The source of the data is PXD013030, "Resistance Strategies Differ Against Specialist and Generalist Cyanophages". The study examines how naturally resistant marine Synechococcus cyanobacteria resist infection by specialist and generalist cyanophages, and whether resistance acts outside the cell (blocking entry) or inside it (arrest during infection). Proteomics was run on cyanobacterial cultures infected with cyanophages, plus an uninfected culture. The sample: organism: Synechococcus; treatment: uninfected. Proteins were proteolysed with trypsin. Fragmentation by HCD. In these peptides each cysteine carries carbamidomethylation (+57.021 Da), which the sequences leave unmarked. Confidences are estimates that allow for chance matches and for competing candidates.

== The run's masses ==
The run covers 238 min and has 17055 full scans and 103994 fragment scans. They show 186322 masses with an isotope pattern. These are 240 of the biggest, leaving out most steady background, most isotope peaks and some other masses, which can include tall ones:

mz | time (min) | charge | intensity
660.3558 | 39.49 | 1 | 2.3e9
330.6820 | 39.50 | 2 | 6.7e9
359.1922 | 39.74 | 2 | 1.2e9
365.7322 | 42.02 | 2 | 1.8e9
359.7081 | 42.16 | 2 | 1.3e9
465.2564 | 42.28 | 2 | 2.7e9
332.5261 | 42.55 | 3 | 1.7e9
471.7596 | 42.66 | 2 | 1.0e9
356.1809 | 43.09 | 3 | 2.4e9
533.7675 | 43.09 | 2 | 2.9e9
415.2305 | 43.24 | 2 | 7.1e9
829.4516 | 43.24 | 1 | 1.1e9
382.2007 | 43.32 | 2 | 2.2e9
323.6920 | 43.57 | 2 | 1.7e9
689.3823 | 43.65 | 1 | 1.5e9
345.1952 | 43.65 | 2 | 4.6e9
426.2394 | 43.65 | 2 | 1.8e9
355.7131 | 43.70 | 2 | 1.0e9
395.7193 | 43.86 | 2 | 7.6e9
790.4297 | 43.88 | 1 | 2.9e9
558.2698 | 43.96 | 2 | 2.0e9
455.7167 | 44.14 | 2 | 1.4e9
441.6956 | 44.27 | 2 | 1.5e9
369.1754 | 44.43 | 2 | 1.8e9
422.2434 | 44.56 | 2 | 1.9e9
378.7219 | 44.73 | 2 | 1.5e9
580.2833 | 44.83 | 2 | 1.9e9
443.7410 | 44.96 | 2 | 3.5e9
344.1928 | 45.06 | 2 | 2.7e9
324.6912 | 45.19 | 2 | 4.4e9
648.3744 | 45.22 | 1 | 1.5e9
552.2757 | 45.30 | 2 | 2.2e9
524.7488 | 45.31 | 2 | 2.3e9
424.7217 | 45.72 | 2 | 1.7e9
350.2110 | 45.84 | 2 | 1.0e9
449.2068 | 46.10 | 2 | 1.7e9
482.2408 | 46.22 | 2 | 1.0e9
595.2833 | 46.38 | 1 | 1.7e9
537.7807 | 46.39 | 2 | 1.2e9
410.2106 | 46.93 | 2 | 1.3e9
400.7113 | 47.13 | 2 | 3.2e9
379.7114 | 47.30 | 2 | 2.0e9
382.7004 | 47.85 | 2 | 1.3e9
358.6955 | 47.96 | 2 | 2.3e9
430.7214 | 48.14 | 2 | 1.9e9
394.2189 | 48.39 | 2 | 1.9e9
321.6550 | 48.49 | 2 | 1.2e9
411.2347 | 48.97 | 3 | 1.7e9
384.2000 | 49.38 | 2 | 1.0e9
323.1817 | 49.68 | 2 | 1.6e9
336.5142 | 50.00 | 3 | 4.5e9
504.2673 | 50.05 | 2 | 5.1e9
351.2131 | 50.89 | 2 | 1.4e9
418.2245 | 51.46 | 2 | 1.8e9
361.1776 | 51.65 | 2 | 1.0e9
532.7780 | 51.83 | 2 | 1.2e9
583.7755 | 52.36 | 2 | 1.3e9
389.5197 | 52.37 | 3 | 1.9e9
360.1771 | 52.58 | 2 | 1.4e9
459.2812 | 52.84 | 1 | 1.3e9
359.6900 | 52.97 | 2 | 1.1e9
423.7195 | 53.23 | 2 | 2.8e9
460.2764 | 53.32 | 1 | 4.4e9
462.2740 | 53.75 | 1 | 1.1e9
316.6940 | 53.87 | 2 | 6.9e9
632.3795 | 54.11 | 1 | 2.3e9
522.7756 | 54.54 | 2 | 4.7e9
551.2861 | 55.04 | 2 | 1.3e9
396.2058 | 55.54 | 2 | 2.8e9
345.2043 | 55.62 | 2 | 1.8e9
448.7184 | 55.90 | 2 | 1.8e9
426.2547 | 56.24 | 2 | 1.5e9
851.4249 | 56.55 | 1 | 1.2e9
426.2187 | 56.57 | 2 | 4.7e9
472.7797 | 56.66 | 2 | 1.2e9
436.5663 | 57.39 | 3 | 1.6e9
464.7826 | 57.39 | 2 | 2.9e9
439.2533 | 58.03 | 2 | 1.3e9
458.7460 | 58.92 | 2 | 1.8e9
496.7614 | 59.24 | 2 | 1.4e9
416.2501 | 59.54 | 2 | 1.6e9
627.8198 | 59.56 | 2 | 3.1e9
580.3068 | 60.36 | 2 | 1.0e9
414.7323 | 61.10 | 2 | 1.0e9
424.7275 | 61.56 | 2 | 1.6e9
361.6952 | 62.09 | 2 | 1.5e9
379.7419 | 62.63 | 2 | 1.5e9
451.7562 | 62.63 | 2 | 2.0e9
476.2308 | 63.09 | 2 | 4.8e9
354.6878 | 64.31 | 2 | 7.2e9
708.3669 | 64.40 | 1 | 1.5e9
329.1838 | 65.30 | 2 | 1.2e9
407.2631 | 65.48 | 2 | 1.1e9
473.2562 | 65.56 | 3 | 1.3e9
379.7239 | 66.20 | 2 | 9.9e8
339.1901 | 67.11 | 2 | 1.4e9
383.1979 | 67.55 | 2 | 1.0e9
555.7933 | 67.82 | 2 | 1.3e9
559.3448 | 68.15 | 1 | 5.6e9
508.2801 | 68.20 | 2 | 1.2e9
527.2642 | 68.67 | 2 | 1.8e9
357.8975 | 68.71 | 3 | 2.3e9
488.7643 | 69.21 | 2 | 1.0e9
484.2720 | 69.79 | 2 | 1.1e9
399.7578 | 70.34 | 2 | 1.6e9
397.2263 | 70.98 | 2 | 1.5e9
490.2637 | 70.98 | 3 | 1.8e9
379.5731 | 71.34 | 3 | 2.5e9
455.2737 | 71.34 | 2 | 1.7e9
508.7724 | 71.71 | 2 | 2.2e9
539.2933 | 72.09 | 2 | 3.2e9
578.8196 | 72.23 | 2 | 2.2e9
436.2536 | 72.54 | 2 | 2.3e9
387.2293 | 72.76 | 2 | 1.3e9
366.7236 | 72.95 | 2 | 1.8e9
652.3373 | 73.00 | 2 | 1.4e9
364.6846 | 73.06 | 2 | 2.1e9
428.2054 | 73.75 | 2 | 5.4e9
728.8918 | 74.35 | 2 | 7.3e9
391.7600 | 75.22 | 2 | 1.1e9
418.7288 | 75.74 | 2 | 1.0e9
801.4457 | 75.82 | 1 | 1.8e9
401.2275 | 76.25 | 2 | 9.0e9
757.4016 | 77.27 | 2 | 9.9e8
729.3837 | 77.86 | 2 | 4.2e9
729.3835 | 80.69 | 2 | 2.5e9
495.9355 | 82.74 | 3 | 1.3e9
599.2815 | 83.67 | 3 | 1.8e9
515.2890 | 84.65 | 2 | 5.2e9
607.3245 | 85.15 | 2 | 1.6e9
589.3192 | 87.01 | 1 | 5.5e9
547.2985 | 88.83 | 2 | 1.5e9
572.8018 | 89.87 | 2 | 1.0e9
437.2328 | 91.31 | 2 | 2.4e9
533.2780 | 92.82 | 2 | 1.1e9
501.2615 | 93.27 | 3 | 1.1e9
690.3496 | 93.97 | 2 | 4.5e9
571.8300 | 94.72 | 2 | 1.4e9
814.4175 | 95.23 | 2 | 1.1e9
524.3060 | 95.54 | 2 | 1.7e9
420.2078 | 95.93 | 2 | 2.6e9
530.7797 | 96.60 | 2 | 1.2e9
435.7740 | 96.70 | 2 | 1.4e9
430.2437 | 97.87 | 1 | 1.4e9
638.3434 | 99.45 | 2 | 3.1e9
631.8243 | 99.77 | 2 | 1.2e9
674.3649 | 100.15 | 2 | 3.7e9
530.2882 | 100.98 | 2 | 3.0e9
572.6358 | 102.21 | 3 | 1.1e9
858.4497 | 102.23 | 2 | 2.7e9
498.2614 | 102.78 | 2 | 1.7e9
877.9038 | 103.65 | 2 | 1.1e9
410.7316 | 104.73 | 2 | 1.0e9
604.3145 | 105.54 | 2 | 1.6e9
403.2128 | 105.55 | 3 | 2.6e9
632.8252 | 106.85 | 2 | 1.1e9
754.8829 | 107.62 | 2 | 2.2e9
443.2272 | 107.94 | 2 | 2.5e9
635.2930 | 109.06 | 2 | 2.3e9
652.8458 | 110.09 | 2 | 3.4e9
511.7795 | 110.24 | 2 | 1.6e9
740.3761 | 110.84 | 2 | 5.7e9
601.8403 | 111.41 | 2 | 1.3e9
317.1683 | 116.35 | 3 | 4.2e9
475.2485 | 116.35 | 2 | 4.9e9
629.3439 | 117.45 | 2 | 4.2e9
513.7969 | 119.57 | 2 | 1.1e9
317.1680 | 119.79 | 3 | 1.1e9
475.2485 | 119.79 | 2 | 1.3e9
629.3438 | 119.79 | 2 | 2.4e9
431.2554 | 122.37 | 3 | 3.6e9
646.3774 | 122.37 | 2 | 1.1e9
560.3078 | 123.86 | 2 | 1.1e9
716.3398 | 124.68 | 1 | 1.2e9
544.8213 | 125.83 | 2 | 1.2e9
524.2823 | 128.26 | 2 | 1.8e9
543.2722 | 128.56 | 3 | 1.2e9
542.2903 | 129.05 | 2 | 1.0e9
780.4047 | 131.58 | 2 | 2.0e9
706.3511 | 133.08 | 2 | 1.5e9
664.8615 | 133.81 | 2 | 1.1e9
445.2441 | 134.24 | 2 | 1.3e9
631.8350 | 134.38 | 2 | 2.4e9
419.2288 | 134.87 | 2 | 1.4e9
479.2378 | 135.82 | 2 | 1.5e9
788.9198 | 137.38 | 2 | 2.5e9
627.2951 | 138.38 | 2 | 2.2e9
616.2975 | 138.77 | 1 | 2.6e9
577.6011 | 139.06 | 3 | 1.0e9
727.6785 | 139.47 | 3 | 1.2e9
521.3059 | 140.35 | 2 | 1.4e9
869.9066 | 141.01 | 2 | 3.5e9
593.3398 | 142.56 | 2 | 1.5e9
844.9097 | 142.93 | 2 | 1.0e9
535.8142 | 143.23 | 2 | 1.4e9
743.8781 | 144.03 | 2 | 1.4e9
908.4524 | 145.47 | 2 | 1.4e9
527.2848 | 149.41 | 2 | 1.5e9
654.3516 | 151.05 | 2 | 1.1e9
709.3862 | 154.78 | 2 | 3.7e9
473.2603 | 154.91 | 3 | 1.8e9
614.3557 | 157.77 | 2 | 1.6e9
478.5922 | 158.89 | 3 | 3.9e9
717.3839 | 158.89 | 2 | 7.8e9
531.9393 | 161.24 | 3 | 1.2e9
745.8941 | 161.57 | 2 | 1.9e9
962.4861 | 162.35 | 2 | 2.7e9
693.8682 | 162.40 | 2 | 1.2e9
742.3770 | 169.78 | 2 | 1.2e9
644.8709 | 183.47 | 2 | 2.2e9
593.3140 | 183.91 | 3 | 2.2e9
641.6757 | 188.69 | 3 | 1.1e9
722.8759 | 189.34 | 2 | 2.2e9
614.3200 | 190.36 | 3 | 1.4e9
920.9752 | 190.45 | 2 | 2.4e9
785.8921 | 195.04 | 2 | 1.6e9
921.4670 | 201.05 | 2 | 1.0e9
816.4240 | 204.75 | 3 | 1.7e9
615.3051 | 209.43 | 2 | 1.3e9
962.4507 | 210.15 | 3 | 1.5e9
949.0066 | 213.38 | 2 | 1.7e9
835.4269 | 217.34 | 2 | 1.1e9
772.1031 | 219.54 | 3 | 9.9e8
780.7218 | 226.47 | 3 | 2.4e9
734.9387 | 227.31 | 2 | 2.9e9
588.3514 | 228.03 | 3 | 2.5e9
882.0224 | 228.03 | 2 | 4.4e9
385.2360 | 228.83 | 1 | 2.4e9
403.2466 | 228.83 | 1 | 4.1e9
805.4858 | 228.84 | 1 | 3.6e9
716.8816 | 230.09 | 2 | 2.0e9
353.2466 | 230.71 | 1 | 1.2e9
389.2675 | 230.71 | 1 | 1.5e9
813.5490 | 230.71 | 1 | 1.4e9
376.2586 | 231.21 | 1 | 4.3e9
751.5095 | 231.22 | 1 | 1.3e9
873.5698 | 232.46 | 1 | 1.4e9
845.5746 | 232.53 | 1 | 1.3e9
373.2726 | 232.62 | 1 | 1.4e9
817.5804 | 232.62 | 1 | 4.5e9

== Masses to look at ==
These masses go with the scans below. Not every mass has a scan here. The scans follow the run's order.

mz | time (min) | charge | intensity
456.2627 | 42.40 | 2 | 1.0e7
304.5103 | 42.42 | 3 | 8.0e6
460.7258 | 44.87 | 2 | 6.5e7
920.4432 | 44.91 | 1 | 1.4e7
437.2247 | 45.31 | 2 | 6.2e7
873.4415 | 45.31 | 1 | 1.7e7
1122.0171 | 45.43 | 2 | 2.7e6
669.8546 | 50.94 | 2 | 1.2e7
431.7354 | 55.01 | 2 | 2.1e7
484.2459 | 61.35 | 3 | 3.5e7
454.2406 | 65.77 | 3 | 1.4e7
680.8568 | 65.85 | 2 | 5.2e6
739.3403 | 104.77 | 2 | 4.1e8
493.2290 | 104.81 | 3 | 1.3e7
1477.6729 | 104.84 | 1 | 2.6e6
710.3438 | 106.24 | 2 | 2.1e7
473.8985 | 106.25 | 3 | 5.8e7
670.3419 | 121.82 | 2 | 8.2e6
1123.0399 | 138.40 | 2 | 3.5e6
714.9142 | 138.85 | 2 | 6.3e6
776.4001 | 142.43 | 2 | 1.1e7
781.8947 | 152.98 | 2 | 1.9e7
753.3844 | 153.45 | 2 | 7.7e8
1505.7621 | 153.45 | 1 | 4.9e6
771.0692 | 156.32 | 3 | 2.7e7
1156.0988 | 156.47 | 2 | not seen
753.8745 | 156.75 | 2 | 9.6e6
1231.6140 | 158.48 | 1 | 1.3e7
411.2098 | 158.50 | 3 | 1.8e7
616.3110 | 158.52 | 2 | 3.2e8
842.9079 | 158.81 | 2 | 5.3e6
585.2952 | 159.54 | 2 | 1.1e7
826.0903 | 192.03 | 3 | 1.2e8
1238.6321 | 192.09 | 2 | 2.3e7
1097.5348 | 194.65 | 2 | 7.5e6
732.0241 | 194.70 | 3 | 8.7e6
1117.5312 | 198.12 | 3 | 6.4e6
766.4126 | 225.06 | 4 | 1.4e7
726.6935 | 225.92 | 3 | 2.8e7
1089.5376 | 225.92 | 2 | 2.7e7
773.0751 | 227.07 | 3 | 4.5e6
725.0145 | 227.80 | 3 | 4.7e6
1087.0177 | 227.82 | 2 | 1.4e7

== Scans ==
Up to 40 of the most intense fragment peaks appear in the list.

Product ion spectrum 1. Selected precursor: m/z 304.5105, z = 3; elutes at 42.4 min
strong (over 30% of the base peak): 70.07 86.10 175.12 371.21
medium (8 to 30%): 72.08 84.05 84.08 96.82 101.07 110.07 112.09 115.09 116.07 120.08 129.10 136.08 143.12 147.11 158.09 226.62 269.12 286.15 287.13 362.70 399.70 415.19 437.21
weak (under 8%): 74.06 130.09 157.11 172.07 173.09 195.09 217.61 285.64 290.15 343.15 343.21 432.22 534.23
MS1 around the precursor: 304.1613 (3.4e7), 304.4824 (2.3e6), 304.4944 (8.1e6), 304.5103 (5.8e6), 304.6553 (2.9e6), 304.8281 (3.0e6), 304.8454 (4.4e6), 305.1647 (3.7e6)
Fragment assignments: 175.12: y1 +R, 371.21: y6(2+), 157.11: y1-H2O, 158.09: y1-NH3, 286.15: y2-NH3, 362.70: y6-NH3(2+), 143.12: a2, 70.07: imm P, 84.05: imm Q-NH3, 86.10: imm L/I, 101.07: imm Q, 112.09: imm R-NH3
Candidate: GLRPGQQR
Posterior probability: 90%

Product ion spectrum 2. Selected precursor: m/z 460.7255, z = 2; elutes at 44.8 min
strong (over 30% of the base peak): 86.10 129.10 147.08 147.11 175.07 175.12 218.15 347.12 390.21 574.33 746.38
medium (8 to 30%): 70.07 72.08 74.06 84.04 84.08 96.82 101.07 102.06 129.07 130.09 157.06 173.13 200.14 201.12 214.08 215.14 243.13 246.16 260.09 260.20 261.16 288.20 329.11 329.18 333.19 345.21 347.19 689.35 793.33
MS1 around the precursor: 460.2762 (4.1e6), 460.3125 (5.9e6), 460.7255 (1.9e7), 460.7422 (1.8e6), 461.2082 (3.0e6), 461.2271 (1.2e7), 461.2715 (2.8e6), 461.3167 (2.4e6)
Fragment assignments: 175.12: y1 +R, 246.16: y2 +A, 333.19: y3 +S, 390.21: y4 +G, 574.33: y6 +LA, 689.35: y7 +D, 746.38: y8 +G, 175.07: b2 +SS, 347.12: b4 +GD, 157.06: b2-H2O, 214.08: b3-H2O, 329.11: b4-H2O, 147.08: a2, 101.07: int(AG-CO), 129.07: int(AG), 260.09: int(SGD), 329.18: int(LAGS), 86.10: imm L/I
Candidate: SSGDLAGSAR
Posterior probability: 99%

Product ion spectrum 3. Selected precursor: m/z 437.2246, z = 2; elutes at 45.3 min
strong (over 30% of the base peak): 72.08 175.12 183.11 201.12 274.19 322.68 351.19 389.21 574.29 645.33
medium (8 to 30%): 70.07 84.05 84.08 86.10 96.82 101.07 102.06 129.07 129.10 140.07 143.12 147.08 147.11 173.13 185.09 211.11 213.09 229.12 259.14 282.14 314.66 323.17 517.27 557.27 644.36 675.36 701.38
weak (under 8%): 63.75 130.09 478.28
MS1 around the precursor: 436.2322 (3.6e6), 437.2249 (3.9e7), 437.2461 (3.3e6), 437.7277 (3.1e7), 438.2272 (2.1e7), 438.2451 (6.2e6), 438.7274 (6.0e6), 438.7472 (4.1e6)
Fragment assignments: 175.12: y1 +R, 274.19: y2 +V, 389.21: y3 +D, 517.27: y4 +Q, 259.14: y4(2+), 574.29: y5 +G, 645.33: y6 +A, 323.17: y6(2+), 229.12: b2 +EV, 557.27: y5-NH3, 314.66: y6-NH3(2+), 211.11: b2-H2O, 282.14: b3-H2O, 102.06: a1, 201.12: a2, 129.07: int(AG), 72.08: imm V, 84.05: imm E-H2O, 101.07: imm Q
Candidate: EVAGQDVR
Posterior probability: 95%

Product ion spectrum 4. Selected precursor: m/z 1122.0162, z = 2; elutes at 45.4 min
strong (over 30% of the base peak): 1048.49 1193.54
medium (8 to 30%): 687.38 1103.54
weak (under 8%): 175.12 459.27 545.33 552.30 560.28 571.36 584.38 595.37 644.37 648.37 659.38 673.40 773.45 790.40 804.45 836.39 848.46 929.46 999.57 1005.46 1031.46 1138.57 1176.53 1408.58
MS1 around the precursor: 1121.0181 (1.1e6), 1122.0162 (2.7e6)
Fragment assignments: no assignments
Candidate: no peptide assigned

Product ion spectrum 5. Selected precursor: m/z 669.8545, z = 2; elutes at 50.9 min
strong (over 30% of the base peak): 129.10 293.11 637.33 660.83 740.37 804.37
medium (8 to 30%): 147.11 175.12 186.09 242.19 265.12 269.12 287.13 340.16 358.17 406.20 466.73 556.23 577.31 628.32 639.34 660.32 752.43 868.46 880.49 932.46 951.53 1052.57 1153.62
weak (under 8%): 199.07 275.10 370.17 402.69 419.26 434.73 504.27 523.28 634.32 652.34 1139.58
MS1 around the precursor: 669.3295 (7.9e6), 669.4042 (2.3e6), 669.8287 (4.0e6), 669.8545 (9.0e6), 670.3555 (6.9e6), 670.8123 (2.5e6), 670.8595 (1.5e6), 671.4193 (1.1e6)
Fragment assignments: 147.11: y1 +K, 419.26: y4 +GSK, 639.34: y6 +GY, 752.43: y7 +I, 880.49: y8 +Q, 951.53: y9 +A, 1052.57: y10 +T, 1153.62: y11 +T, 577.31: y11(2+), 186.09: b2 +AN, 287.13: b3 +T, 129.10: y1-H2O, 269.12: b3-H2O, 370.17: b4-H2O
Candidate: ANTTAQIGYGSKK
Posterior probability: 99%

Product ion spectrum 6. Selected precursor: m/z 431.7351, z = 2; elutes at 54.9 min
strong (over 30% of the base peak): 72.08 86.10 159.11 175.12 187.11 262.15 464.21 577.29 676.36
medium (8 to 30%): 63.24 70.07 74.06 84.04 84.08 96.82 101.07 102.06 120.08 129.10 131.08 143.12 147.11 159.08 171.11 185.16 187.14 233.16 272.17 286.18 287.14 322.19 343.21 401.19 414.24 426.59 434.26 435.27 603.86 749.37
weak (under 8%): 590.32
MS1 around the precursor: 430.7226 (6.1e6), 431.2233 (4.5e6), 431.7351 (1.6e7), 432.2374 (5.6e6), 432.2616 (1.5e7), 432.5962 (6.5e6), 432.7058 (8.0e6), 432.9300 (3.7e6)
Fragment assignments: 175.12: y1 +R, 262.15: y2 +S, 464.21: y4 +SD, 577.29: y5 +L, 676.36: y6 +V, 187.11: b2 +SV, 286.18: b3 +V, 159.11: a2, 72.08: imm V, 86.10: imm L/I
Candidate: SVVLSDSR
Posterior probability: 99%

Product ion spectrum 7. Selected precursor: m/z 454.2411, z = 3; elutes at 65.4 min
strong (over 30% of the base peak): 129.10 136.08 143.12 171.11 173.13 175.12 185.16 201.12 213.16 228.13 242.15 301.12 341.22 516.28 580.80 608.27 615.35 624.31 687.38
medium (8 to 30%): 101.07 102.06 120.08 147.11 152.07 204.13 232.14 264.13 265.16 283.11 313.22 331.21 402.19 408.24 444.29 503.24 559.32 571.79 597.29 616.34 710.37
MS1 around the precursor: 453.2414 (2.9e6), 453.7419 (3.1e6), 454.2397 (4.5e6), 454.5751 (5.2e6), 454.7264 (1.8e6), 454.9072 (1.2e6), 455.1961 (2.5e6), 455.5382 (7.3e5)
Fragment assignments: 175.12: y1 +R, 232.14: y2 +G, 331.21: y3 +V, 444.29: y4 +L, 559.32: y5 +D, 687.38: y6 +Q, 408.24: y7(2+) +K, 516.28: y9(2+) +SE, 580.80: y10(2+) +E, 624.31: y11(2+) +S, 201.12: b2 +LS, 571.79: y10-H2O(2+), 173.13: a2, 101.07: imm Q, 102.06: imm E
Candidate: LSESEKQDLVGR
Posterior probability: 99%

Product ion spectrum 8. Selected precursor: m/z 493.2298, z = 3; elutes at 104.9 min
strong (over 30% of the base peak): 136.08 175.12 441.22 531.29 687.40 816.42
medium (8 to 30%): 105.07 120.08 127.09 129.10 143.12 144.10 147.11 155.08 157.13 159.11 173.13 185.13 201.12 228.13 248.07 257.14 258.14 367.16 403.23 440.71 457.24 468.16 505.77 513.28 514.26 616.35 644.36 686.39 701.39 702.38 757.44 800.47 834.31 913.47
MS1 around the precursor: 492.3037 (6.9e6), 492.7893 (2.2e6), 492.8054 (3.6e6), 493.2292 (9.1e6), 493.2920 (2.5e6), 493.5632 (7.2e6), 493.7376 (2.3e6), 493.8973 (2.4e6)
Fragment assignments: 175.12: y1 +R, 403.23: y3 +VE, 531.29: y4 +Q, 701.39: y6 +GI, 816.42: y7 +N[+0.9840], 913.47: y8 +P, 457.24: y8(2+), 505.77: y9(2+) +P, 248.07: b2 +SC, 468.16: b4 +YG, 834.31: b8, 513.28: y4-H2O, 514.26: y4-NH3, 257.14: y4-H2O(2+), 127.09: int(GP-CO), 155.08: int(GP), 228.13: int(QV), 367.16: int(GPPN[+0.9840]), 136.08: imm Y
Candidate: SCYGPPN[+0.9840]GIQVER
Posterior probability: 98%

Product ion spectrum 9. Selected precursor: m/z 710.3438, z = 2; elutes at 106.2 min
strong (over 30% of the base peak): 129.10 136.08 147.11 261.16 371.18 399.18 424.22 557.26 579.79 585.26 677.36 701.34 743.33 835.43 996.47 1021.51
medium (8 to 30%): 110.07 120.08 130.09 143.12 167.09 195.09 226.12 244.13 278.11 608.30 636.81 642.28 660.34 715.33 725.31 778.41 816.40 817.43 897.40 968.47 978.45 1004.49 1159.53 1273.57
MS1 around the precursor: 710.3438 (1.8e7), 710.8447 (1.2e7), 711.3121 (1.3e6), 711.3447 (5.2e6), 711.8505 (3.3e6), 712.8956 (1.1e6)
Fragment assignments: 147.11: y1 +K, 261.16: y2 +N, 424.22: y3 +Y, 677.36: y6 +PGV, 778.41: y7 +T, 835.43: y8 +G, 1021.51: y9 +W, 579.79: y10(2+) +H, 608.30: y11(2+) +G, 636.81: y12(2+) +G, 399.18: b4, 585.26: b5 +W, 642.28: b6 +G, 743.33: b7 +T, 897.40: b9 +PG, 996.47: b10 +V, 1159.53: b11 +Y, 1273.57: b12 +N, 129.10: y1-H2O, 130.09: y1-NH3, 244.13: y2-NH3, 660.34: y6-NH3, 817.43: y8-H2O, 1004.49: y9-NH3, 725.31: b7-H2O, 978.45: b10-H2O, 371.18: a4, 557.26: a5, 715.33: a7, 968.47: a10, 701.34: prec-H2O(2+), 167.09: int(GH-CO), 195.09: int(GH), 278.11: int(YN), 110.07: imm H, 120.08: imm F, 136.08: imm Y
Candidate: FGGHWGTPGVYNK
Posterior probability: 99%

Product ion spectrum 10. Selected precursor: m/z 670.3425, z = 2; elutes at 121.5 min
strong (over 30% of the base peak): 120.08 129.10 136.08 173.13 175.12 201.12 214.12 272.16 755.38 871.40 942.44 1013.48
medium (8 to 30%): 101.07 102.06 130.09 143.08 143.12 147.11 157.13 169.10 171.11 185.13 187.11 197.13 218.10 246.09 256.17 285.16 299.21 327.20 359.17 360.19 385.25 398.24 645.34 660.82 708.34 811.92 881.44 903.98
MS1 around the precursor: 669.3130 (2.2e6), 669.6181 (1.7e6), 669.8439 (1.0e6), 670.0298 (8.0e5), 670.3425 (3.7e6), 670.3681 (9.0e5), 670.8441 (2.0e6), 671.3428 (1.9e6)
Fragment assignments: 175.12: y1 +R, 708.34: y6, 871.40: y7 +Y, 942.44: y8 +A, 1013.48: y9 +A, 143.08: b2 +AA, 214.12: b3 +A, 327.20: b4 +L, 398.24: b5 +A, 299.21: a4, 256.17: int(AAL), 120.08: imm F, 136.08: imm Y
Candidate: AAALAAYNNTFGR
Posterior probability: 99%

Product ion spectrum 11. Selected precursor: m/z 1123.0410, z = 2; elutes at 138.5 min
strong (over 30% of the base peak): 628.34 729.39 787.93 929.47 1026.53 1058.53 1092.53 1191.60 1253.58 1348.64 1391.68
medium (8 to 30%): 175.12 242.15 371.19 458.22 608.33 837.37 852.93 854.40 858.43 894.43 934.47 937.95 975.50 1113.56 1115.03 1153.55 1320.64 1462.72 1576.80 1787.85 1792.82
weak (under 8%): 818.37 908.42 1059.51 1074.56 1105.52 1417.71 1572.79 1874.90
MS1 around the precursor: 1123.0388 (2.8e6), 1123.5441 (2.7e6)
Fragment assignments: 175.12: y1 +R, 628.34: y5, 729.39: y6 +T, 858.43: y7 +E, 929.47: y8 +A, 1092.53: y9 +Y, 1191.60: y10 +V, 1320.64: y11 +E, 1391.68: y12 +A, 1462.72: y13 +A, 1787.85: y16 +PNN, 894.43: y16(2+), 1874.90: y17 +S, 937.95: y17(2+), 242.15: b2 +LQ, 371.19: b3 +E, 458.22: b4 +S, 854.40: b8, 1153.55: b11 +AEV, 837.37: b8-NH3, 908.42: b9-NH3
Candidate: LQESPNNAAEVYAETPQLDR
Posterior probability: 99%

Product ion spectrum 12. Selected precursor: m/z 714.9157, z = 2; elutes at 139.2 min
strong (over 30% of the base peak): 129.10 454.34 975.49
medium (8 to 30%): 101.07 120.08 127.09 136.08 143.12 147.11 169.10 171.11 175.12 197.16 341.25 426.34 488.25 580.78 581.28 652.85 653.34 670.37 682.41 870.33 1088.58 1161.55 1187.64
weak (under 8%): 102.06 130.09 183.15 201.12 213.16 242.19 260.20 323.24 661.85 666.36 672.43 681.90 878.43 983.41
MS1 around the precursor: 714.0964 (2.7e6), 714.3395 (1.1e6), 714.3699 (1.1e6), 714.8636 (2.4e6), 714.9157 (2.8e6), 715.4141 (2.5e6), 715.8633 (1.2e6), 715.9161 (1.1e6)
Fragment assignments: 175.12: y1 +R, 666.36: y6, 878.43: y8 +PD, 975.49: y9 +P, 488.25: y9(2+), 1088.58: y10 +I, 1187.64: y11 +V, 242.19: b2 +KL, 341.25: b3 +V, 454.34: b4 +I, 323.24: b3-H2O, 426.34: a4, 213.16: int(LV), 136.08: imm Y
Candidate: KLVIPPDLAYGSR
Posterior probability: 99%

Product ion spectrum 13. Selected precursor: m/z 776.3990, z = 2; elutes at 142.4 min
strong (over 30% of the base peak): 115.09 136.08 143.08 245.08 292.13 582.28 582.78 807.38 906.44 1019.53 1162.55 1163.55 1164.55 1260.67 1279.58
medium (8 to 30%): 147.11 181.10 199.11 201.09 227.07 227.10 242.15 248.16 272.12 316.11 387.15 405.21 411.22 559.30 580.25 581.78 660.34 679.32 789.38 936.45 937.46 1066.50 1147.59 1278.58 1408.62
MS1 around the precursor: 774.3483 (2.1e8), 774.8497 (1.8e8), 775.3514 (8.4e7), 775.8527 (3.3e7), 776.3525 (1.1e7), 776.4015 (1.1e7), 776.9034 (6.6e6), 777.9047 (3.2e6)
Fragment assignments: 580.25: y5, 679.32: y6 +V, 807.38: y7 +Q, 906.44: y8 +V, 1019.53: y9 +L, 1147.59: y10 +Q, 1260.67: y11 +L, 292.13: b2 +YQ, 405.21: b3 +L, 136.08: imm Y
Candidate: YQLQLVQVSCGTR
Posterior probability: 99%

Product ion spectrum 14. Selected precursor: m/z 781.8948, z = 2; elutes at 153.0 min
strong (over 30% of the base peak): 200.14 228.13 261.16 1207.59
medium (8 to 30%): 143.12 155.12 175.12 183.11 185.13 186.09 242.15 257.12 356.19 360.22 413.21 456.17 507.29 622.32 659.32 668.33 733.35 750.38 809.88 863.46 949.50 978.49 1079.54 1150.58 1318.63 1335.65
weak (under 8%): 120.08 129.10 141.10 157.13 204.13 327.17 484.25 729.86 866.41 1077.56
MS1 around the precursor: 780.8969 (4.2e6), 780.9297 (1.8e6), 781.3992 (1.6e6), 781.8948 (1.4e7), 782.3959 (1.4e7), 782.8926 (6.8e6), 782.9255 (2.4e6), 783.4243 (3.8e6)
Fragment assignments: no assignments
Candidate: none found

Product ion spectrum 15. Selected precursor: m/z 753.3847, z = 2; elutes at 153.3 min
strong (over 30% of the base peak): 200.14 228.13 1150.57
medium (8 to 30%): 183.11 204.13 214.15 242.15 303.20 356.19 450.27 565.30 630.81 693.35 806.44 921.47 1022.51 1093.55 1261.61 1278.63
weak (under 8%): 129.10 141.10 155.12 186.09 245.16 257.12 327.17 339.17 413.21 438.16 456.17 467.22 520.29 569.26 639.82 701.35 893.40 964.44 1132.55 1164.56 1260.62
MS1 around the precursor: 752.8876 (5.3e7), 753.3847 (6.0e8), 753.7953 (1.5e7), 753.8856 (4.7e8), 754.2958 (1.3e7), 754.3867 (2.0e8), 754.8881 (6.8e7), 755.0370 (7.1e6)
Fragment assignments: 204.13: y2 +GK, 303.20: y3 +V, 450.27: y4 +F, 565.30: y5 +D, 693.35: y6 +Q, 806.44: y7 +L, 921.47: y8 +D, 1022.51: y9 +T, 1093.55: y10 +A, 1150.57: y11 +G, 1278.63: y12 +Q, 639.82: y12(2+), 228.13: b2 +NI, 356.19: b3 +Q, 413.21: b4 +G, 129.10: y1-H2O, 1260.62: y12-H2O, 1261.61: y12-NH3, 630.81: y12-H2O(2+), 339.17: b3-NH3, 467.22: b5-NH3, 200.14: a2, 186.09: int(QG), 214.15: int(IQ-CO), 242.15: int(IQ), 257.12: int(QGA)
Candidate: NIQGATDLQDFVGK
Posterior probability: 99%

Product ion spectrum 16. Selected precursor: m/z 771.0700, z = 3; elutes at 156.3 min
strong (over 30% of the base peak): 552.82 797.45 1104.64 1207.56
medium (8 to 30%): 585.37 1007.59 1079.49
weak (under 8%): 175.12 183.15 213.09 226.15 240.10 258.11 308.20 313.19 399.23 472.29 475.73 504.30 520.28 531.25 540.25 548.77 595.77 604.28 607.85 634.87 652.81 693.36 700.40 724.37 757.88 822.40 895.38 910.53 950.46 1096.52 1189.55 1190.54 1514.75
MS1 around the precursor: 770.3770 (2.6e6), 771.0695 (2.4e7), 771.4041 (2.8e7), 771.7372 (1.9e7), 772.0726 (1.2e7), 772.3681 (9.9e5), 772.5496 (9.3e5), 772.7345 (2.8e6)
Fragment assignments: 175.12: y1 +R, 472.29: y4 +PSL, 585.37: y5 +L, 700.40: y6 +D, 797.45: y7 +P, 399.23: y7(2+), 910.53: y8 +L, 1007.59: y9 +P, 504.30: y9(2+), 1104.64: y10 +P, 552.82: y10(2+), 226.15: b2 +KP, 313.19: b3 +S, 693.36: b7, 822.40: b8 +E, 950.46: b9 +Q, 475.73: b9(2+), 1079.49: b10 +E, 540.25: b10(2+), 1207.56: b11 +Q, 604.28: b11(2+), 652.81: b12(2+) +P, 1514.75: b14 +PL, 757.88: b14(2+), 607.85: y11-H2O(2+), 531.25: b10-H2O(2+), 1189.55: b11-H2O, 595.77: b11-NH3(2+), 213.09: int(PD), 240.10: int(EQ-H2O), 258.11: int(EQ), 308.20: int(PPL), 520.28: int(PPLPD), 1190.54: b11-H2O isotope
Candidate: KPSPPGEEQEQPPLPDLPSLR
Posterior probability: 99%

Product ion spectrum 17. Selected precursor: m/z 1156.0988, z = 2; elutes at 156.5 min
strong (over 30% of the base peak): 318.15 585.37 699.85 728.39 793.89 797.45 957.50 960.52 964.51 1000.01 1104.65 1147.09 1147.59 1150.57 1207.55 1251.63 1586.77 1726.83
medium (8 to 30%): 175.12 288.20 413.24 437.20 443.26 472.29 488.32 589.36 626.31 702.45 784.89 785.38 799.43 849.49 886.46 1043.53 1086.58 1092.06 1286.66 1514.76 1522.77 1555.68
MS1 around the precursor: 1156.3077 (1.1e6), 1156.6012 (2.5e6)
Same neutral mass as scan 16, in a different charge state and at about the same time. Recurring here: scan 16's b11, b14, y1, y4, y5, y7 and y10.
Fragment assignments: 175.12: y1 +R, 288.20: y2 +L, 472.29: y4 +PS, 585.37: y5 +L, 797.45: y7 +PD, 1104.65: y10 +PPL, 1000.01: y18(2+), 1043.53: y19(2+) +S, 1092.06: y20(2+) +P, 1207.55: b11, 1514.76: b14 +PPL, 1726.83: b16 +PD, 1147.09: prec-H2O(2+), 1147.59: prec-NH3(2+)
Candidate: KPSPPGEEQEQPPLPDLPSLR
Posterior probability: 90%

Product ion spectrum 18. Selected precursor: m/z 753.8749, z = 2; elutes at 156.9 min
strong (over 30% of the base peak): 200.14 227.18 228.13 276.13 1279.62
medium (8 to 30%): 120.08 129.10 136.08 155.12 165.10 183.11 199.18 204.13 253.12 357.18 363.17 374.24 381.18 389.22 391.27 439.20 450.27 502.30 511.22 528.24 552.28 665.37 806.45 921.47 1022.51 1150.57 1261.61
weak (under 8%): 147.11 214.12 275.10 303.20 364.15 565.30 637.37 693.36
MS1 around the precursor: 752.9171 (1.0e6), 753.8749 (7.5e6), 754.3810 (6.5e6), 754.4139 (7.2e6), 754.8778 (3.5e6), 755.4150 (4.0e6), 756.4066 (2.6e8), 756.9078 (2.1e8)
Relative to scan 15, the neutral mass is about 0.98 Da heavier. Recurring here: that scan's y3, y4, y5, y6, y7, y8, y9 and y11. Moved by the same mass: scan 15's b3 to 357.18, y12 to 1279.62.
Fragment assignments: 147.11: y1 +K, 204.13: y2 +G, 303.20: y3 +V, 450.27: y4 +F, 565.30: y5 +D, 693.36: y6 +Q, 806.45: y7 +L, 921.47: y8 +D, 1022.51: y9 +T, 1150.57: y11 +GA, 1279.62: y12 +Q[+0.9840], 228.13: b2 +NI, 357.18: b3 +Q[+0.9840], 129.10: y1-H2O, 1261.61: y12-H2O, 200.14: a2, 120.08: imm F
Candidate: NIQ[+0.9840]GATDLQDFVGK
Posterior probability: 99%

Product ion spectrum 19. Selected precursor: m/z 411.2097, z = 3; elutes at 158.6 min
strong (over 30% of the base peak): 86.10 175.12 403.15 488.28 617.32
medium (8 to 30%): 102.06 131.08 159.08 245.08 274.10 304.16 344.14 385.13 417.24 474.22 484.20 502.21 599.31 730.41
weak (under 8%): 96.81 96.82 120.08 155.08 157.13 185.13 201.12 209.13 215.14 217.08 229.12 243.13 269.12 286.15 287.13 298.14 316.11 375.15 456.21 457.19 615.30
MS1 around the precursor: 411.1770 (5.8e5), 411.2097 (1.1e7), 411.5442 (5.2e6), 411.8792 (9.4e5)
Fragment assignments: 175.12: y1 +R, 304.16: y2 +E, 417.24: y3 +L, 209.13: y3(2+), 488.28: y4 +A, 617.32: y5 +E, 730.41: y6 +I, 159.08: b2 +SA, 274.10: b3 +D, 403.15: b4 +E, 502.21: b5 +V, 615.30: b6 +I, 286.15: y2-H2O, 287.13: y2-NH3, 599.31: y5-H2O, 385.13: b4-H2O, 484.20: b5-H2O, 131.08: a2, 375.15: a4, 474.22: a5, 157.13: int(AL-CO), 185.13: int(AL), 201.12: int(EV-CO), 215.14: int(IE-CO), 217.08: int(DE-CO), 229.12: int(EV), 243.13: int(IE), 245.08: int(DE), 316.11: int(ADE), 344.14: int(DEV), 86.10: imm L/I, 102.06: imm E
Candidate: SADEVIEALER
Posterior probability: 99%

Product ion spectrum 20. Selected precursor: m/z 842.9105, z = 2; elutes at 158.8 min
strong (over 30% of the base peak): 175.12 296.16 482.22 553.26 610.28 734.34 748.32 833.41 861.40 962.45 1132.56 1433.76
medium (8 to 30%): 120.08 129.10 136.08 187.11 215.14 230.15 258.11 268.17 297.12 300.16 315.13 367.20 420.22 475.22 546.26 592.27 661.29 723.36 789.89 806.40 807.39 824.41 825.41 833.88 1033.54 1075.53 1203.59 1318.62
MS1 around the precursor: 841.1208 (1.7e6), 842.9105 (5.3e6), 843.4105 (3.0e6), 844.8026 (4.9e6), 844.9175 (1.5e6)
Fragment assignments: 175.12: y1 +R, 475.22: y4 +NAD, 546.26: y5 +A, 661.29: y6 +D, 748.32: y7 +S, 861.40: y8 +I, 962.45: y9 +T, 1075.53: y10 +L, 1132.56: y11 +G, 1203.59: y12 +A, 1318.62: y13 +D, 296.16: b3 +[-17.0265]-QAI, 367.20: b4 +A, 482.22: b5 +D, 553.26: b6 +A, 610.28: b7 +G, 723.36: b8 +L, 824.41: b9 +T, 592.27: b7-H2O, 806.40: b9-H2O, 807.39: b9-NH3, 268.17: a3, 215.14: int(LT), 258.11: int(ADA), 300.16: int(IAD), 315.13: int(ADAG), 825.41: b9 isotope
Candidate: [-17.0265]-QAIADAGLTISDANADR
Posterior probability: 99%

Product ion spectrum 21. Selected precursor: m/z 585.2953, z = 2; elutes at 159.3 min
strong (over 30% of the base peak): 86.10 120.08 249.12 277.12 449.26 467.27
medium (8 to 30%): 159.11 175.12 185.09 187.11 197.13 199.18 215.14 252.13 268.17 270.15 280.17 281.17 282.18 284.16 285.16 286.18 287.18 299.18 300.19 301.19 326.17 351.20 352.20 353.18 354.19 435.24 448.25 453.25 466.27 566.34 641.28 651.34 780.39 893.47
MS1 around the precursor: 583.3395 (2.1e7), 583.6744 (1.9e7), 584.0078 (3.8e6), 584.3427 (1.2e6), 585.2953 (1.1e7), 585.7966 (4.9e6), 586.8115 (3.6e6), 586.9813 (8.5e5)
Fragment assignments: 175.12: y1 +R, 651.34: y5, 780.39: y6 +E, 893.47: y7 +L, 277.12: b2 +FE, 249.12: a2, 86.10: imm L/I, 120.08: imm F
Candidate: FELEYALER
Posterior probability: 99%

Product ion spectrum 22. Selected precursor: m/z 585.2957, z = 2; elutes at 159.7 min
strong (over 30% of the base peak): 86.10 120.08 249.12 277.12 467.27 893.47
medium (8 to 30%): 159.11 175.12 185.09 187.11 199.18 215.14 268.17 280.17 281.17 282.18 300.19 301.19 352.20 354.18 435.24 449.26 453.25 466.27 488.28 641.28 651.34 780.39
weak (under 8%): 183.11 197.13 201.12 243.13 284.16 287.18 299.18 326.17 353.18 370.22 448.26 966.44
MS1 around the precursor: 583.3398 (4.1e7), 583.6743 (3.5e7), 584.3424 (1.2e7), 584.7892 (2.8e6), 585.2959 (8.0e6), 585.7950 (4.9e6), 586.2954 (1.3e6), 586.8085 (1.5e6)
The same precursor as scan 21 and at about the same time. Recurring here: that scan's b2, y1, y5, y6 and y7.
Fragment assignments: 175.12: y1 +R, 488.28: y4 +ALE, 651.34: y5 +Y, 780.39: y6 +E, 893.47: y7 +L, 277.12: b2 +FE, 249.12: a2, 215.14: int(EL-CO), 243.13: int(EL), 86.10: imm L/I, 120.08: imm F
Candidate: FELEYALER
Posterior probability: 99%

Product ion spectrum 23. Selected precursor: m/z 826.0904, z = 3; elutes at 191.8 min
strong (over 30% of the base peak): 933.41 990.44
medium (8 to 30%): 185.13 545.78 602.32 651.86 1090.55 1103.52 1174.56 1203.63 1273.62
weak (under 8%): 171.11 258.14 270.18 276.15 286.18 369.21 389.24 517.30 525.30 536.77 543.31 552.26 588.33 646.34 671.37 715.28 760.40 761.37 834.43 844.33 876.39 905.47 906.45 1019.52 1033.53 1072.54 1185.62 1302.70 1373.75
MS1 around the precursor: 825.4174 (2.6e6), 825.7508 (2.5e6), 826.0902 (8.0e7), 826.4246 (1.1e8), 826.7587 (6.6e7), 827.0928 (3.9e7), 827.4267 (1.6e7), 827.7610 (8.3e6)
Fragment assignments: 276.15: y2 +EK, 389.24: y3 +L, 517.30: y4 +Q, 646.34: y5 +E, 761.37: y6 +D, 876.39: y7 +D, 933.41: y8 +G, 990.44: y9 +G, 1103.52: y10 +L, 552.26: y10(2+), 1174.56: y11 +A, 1273.62: y12 +V, 185.13: b2 +AL, 286.18: b3 +T, 543.31: b6 +TGV, 671.37: b7 +Q, 834.43: b8 +Y, 905.47: b9 +A, 1033.53: b10 +Q, 1090.55: b11 +G, 1203.63: b12 +L, 1302.70: b13 +V, 1373.75: b14 +A, 258.14: y2-H2O, 369.21: b4-H2O, 525.30: b6-H2O, 1072.54: b11-H2O, 1185.62: b12-H2O, 171.11: int(GL), 270.18: int(GLV)
Candidate: ALTTGVQYAQGLVALGGDDEQLEK
Posterior probability: 99%

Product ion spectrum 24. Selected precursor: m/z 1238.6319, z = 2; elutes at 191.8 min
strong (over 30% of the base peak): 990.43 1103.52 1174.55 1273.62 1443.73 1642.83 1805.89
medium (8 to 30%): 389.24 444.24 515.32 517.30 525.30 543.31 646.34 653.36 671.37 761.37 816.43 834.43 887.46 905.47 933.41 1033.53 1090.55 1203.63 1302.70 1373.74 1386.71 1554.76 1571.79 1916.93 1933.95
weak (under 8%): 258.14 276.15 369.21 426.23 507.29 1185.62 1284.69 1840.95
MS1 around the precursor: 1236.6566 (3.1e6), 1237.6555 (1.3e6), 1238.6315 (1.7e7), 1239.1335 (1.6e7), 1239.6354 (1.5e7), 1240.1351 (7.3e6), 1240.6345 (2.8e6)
Same neutral mass as scan 23, at another charge and at about the same time. Shared peaks include that scan's y4, y5, y6, y8, y9, y10, y11 and y12.
Fragment assignments: 276.15: y2 +EK, 389.24: y3 +L, 517.30: y4 +Q, 646.34: y5 +E, 761.37: y6 +D, 933.41: y8 +GD, 990.43: y9 +G, 1103.52: y10 +L, 1174.55: y11 +A, 1273.62: y12 +V, 1386.71: y13 +L, 1443.73: y14 +G, 1571.79: y15 +Q, 1642.83: y16 +A, 1805.89: y17 +Y, 1933.95: y18 +Q, 444.24: b5, 543.31: b6 +V, 671.37: b7 +Q, 834.43: b8 +Y, 905.47: b9 +A, 1033.53: b10 +Q, 1090.55: b11 +G, 1203.63: b12 +L, 1302.70: b13 +V, 1373.74: b14 +A, 258.14: y2-H2O, 1554.76: y15-NH3, 1916.93: y18-NH3, 369.21: b4-H2O, 426.23: b5-H2O, 525.30: b6-H2O, 653.36: b7-H2O, 816.43: b8-H2O, 887.46: b9-H2O, 1185.62: b12-H2O, 1284.69: b13-H2O, 515.32: a6
Candidate: ALTTGVQYAQGLVALGGDDEQLEK
Posterior probability: 99%

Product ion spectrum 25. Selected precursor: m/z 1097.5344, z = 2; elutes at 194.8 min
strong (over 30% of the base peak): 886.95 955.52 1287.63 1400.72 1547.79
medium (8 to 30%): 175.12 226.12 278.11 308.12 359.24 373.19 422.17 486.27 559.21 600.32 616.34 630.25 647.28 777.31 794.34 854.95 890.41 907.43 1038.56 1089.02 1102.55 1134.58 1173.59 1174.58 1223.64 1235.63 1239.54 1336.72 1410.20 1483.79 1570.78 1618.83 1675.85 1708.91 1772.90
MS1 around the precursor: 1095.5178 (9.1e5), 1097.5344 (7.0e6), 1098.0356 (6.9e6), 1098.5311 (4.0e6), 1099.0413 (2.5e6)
Fragment assignments: 175.12: y1 +R, 359.24: y3 +AL, 616.34: y5 +QE, 955.52: y8 +PEL, 1102.55: y9 +M[+15.9949], 1173.59: y10 +A, 1287.63: y11 +N, 1400.72: y12 +I, 1547.79: y13 +F, 1618.83: y14 +A, 1675.85: y15 +G, 1772.90: y16 +P, 886.95: y16(2+), 308.12: b3 +SGY, 422.17: b4 +N, 647.28: b7 +PGA, 794.34: b8 +F, 907.43: b9 +I, 1239.54: b12 +NAM[+15.9949], 1038.56: y9-CH4SO, 1223.64: y11-CH4SO, 1336.72: y12-CH4SO, 1483.79: y13-CH4SO, 854.95: y16-CH4SO(2+), 559.21: b6-NH3, 630.25: b7-NH3, 777.31: b8-NH3, 890.41: b9-NH3, 1089.02: prec-NH3(2+), 226.12: int(PGA), 278.11: int(YN), 373.19: int(PGAF), 486.27: int(PGAFI), 600.32: int(PGAFIN)
Candidate: SGYNPGAFINAM[+15.9949]PELQEALR
Posterior probability: 99%

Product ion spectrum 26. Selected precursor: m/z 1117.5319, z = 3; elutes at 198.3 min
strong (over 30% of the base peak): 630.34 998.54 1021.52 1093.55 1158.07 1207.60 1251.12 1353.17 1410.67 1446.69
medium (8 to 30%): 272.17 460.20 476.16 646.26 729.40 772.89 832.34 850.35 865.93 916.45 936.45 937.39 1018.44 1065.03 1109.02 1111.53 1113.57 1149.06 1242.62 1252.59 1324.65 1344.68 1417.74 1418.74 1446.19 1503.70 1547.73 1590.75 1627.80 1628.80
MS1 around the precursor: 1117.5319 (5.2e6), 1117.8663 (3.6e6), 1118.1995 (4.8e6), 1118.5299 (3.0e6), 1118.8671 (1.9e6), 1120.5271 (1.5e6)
Fragment assignments: 630.34: y5, 729.40: y6 +V, 998.54: y9 +PTA, 1113.57: y10 +D, 772.89: y14(2+), 865.93: y15(2+) +W, 916.45: y16(2+) +T, 1021.52: y18(2+) +PL, 1065.03: y19(2+) +S, 1093.55: y20(2+) +G, 1158.07: y21(2+) +E, 1207.60: y22(2+) +V, 1251.12: y23(2+) +S, 1324.65: y24(2+) +F, 1353.17: y25(2+) +G, 1410.67: y26(2+) +D, 1446.19: y27(2+) +A, 1503.70: y28(2+) +D, 1590.75: y30(2+) +SS, 460.20: b5, 646.26: b7 +AD, 850.35: b9 +GF, 937.39: b10 +S, 1149.06: y21-H2O(2+), 832.34: b9-H2O, 1018.44: b11-H2O, 1111.53: prec-H2O(3+), 1446.69: y27(2+) isotope
Candidate: GISSDADGFSVEGSPLTWSSEKDPTAVPWTAR
Posterior probability: 99%

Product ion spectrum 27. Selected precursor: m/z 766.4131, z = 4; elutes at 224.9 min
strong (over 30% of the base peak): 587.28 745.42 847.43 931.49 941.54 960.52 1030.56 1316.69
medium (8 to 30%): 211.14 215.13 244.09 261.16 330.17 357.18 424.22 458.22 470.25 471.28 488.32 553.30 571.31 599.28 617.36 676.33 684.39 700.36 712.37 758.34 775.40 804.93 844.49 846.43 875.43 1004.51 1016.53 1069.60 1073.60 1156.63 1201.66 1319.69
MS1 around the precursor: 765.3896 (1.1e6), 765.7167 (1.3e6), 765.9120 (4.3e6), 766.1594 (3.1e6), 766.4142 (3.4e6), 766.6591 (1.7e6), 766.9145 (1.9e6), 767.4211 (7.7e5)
Fragment assignments: 488.32: y4, 617.36: y5 +E, 745.42: y6 +Q, 844.49: y7 +V, 941.54: y8 +P, 471.28: y8(2+), 1069.60: y9 +Q, 1156.63: y10 +S, 1319.69: y11 +Y, 931.49: b9, 1030.56: b10 +V, 330.17: int(ESL), 357.18: int(VQE), 458.22: int(QESL), 599.28: int(PLMQE), 712.37: int(PLMQEI)
Candidate: IAAVGKDEFVPLMQEIYSQPVQESLIR picked at isotope +2
Posterior probability: 85%

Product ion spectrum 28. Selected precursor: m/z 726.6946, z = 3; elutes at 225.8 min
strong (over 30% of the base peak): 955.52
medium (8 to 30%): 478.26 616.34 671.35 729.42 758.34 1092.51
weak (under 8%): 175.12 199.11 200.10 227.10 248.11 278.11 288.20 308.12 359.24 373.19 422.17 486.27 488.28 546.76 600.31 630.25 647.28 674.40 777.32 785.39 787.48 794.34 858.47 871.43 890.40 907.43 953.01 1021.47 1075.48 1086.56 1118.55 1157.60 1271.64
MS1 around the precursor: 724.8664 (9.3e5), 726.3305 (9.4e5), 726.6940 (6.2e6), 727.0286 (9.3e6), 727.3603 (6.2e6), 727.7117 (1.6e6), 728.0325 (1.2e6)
Against scan 25, the neutral mass is about 15.99 Da lighter. The peaks in common include scan 25's b4, b7, b8, b9, y1, y3, y5 and y8. Shifted by that mass: scan 25's y9 to 1086.56, y10 to 1157.60, y11 to 1271.64.
Fragment assignments: 175.12: y1 +R, 288.20: y2 +L, 359.24: y3 +A, 488.28: y4 +E, 616.34: y5 +Q, 729.42: y6 +L, 858.47: y7 +E, 955.52: y8 +P, 478.26: y8(2+), 1086.56: y9 +M, 1157.60: y10 +A, 1271.64: y11 +N, 308.12: b3 +SGY, 422.17: b4 +N, 647.28: b7 +PGA, 794.34: b8 +F, 907.43: b9 +I, 1021.47: b10 +N, 1092.51: b11 +A, 630.25: b7-NH3, 777.32: b8-NH3, 890.40: b9-NH3, 1075.48: b11-NH3, 199.11: int(PE-CO), 227.10: int(PE), 278.11: int(YN), 373.19: int(PGAF), 486.27: int(PGAFI), 600.31: int(PGAFIN)
Candidate: SGYNPGAFINAMPELQEALR
Posterior probability: 99%

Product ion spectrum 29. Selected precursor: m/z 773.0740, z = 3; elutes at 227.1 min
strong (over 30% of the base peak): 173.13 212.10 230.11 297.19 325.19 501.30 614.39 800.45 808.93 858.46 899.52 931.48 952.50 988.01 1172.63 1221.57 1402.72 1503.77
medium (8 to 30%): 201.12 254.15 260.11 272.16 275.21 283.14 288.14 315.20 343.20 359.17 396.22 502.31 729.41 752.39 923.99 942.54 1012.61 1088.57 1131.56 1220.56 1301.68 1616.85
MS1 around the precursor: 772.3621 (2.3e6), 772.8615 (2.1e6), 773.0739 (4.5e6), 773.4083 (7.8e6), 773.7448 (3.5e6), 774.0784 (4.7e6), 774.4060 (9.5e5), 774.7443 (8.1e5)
Fragment assignments: 275.21: y2 +KK, 501.30: y4 +PE, 614.39: y5 +L, 729.41: y6 +D, 800.45: y7 +A, 899.52: y8 +V, 1012.61: y9 +I, 1172.63: y10 +C, 1301.68: y11 +E, 1402.72: y12 +T, 1503.77: y13 +T, 752.39: y13(2+), 1616.85: y14 +L, 808.93: y14(2+), 858.46: y15(2+) +V, 923.99: y16(2+) +M, 952.50: y17(2+) +G, 988.01: y18(2+) +A, 230.11: b3 +AAS, 343.20: b4 +I, 212.10: b3-H2O, 325.19: b4-H2O, 396.22: b5-H2O, 315.20: a4, 173.13: int(SI-CO), 201.12: int(SI), 254.15: int(ASI-H2O), 260.11: int(AGM), 272.16: int(ASI), 288.14: int(GMV), 359.17: int(AGMV)
Candidate: AASIAGMVLTTECIVADLPEKK
Posterior probability: 99%

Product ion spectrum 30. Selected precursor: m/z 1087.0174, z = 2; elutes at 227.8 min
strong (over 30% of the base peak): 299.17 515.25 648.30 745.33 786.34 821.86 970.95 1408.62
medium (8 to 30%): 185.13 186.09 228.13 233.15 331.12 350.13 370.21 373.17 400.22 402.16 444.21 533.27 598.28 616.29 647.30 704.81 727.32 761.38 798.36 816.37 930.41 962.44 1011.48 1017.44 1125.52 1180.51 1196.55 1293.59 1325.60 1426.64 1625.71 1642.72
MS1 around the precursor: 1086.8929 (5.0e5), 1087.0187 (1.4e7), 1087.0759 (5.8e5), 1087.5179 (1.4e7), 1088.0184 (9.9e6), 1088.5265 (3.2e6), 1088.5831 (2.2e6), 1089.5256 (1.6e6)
Fragment assignments: 233.15: y2 +LT, 373.17: b4, 444.21: b5 +A, 515.25: b6 +A, 616.29: b7 +T, 745.33: b8 +E, 816.37: b9 +A, 930.41: b10 +N, 1017.44: b11 +S, 1180.51: b12 +Y, 1293.59: b13 +I, 1408.62: b14 +D, 1642.72: b16 +YA, 400.22: y4-H2O, 598.28: b7-H2O, 727.32: b8-H2O, 798.36: b9-H2O, 1625.71: b16-NH3, 185.13: int(AI), 186.09: int(AN), 228.13: int(IN), 299.17: int(AIN), 331.12: int(SGDA), 350.13: int(DYA), 370.21: int(AINA), 402.16: int(EANS)
Candidate: LSGDAATEANSYIDYAINALT
Posterior probability: 99%

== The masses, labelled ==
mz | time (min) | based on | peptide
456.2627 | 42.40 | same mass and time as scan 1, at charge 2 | GLRPGQQR
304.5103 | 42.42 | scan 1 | GLRPGQQR
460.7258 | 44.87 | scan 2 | SSGDLAGSAR
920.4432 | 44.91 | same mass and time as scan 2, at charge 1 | SSGDLAGSAR
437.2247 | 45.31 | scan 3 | EVAGQDVR
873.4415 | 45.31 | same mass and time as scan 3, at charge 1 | EVAGQDVR
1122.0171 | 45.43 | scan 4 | not assigned
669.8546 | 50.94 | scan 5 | ANTTAQIGYGSKK
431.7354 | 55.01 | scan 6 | SVVLSDSR
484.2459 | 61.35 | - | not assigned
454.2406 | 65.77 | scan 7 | LSESEKQDLVGR
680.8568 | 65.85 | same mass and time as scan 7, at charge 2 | LSESEKQDLVGR
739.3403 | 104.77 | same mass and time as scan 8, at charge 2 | SCYGPPN[+0.9840]GIQVER
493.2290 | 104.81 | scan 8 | SCYGPPN[+0.9840]GIQVER
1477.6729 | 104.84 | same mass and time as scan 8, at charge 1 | SCYGPPN[+0.9840]GIQVER
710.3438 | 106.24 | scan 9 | FGGHWGTPGVYNK
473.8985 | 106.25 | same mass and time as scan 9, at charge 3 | FGGHWGTPGVYNK
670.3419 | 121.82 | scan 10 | AAALAAYNNTFGR
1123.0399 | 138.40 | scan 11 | LQESPNNAAEVYAETPQLDR
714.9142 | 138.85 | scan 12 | KLVIPPDLAYGSR
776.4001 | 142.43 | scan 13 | YQLQLVQVSCGTR
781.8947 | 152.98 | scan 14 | not assigned
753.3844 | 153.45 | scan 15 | NIQGATDLQDFVGK
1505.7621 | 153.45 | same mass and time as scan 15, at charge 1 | NIQGATDLQDFVGK
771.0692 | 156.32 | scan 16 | KPSPPGEEQEQPPLPDLPSLR
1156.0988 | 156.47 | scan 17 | KPSPPGEEQEQPPLPDLPSLR
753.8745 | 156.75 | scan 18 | NIQ[+0.9840]GATDLQDFVGK
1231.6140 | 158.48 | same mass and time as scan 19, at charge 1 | SADEVIEALER
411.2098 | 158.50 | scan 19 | SADEVIEALER
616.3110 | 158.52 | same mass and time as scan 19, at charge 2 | SADEVIEALER
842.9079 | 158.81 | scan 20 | [-17.0265]-QAIADAGLTISDANADR
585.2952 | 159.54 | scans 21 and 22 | FELEYALER
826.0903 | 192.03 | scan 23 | ALTTGVQYAQGLVALGGDDEQLEK
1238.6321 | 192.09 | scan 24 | ALTTGVQYAQGLVALGGDDEQLEK
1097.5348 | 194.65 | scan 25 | SGYNPGAFINAM[+15.9949]PELQEALR
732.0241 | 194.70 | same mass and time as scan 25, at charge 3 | SGYNPGAFINAM[+15.9949]PELQEALR
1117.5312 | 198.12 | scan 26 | GISSDADGFSVEGSPLTWSSEKDPTAVPWTAR
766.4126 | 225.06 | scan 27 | IAAVGKDEFVPLMQEIYSQPVQESLIR picked at isotope +2
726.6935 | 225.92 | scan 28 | SGYNPGAFINAMPELQEALR
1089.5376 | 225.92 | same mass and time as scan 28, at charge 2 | SGYNPGAFINAMPELQEALR
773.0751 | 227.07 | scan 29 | AASIAGMVLTTECIVADLPEKK
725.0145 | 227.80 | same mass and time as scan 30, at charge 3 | LSGDAATEANSYIDYAINALT
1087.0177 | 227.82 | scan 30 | LSGDAATEANSYIDYAINALT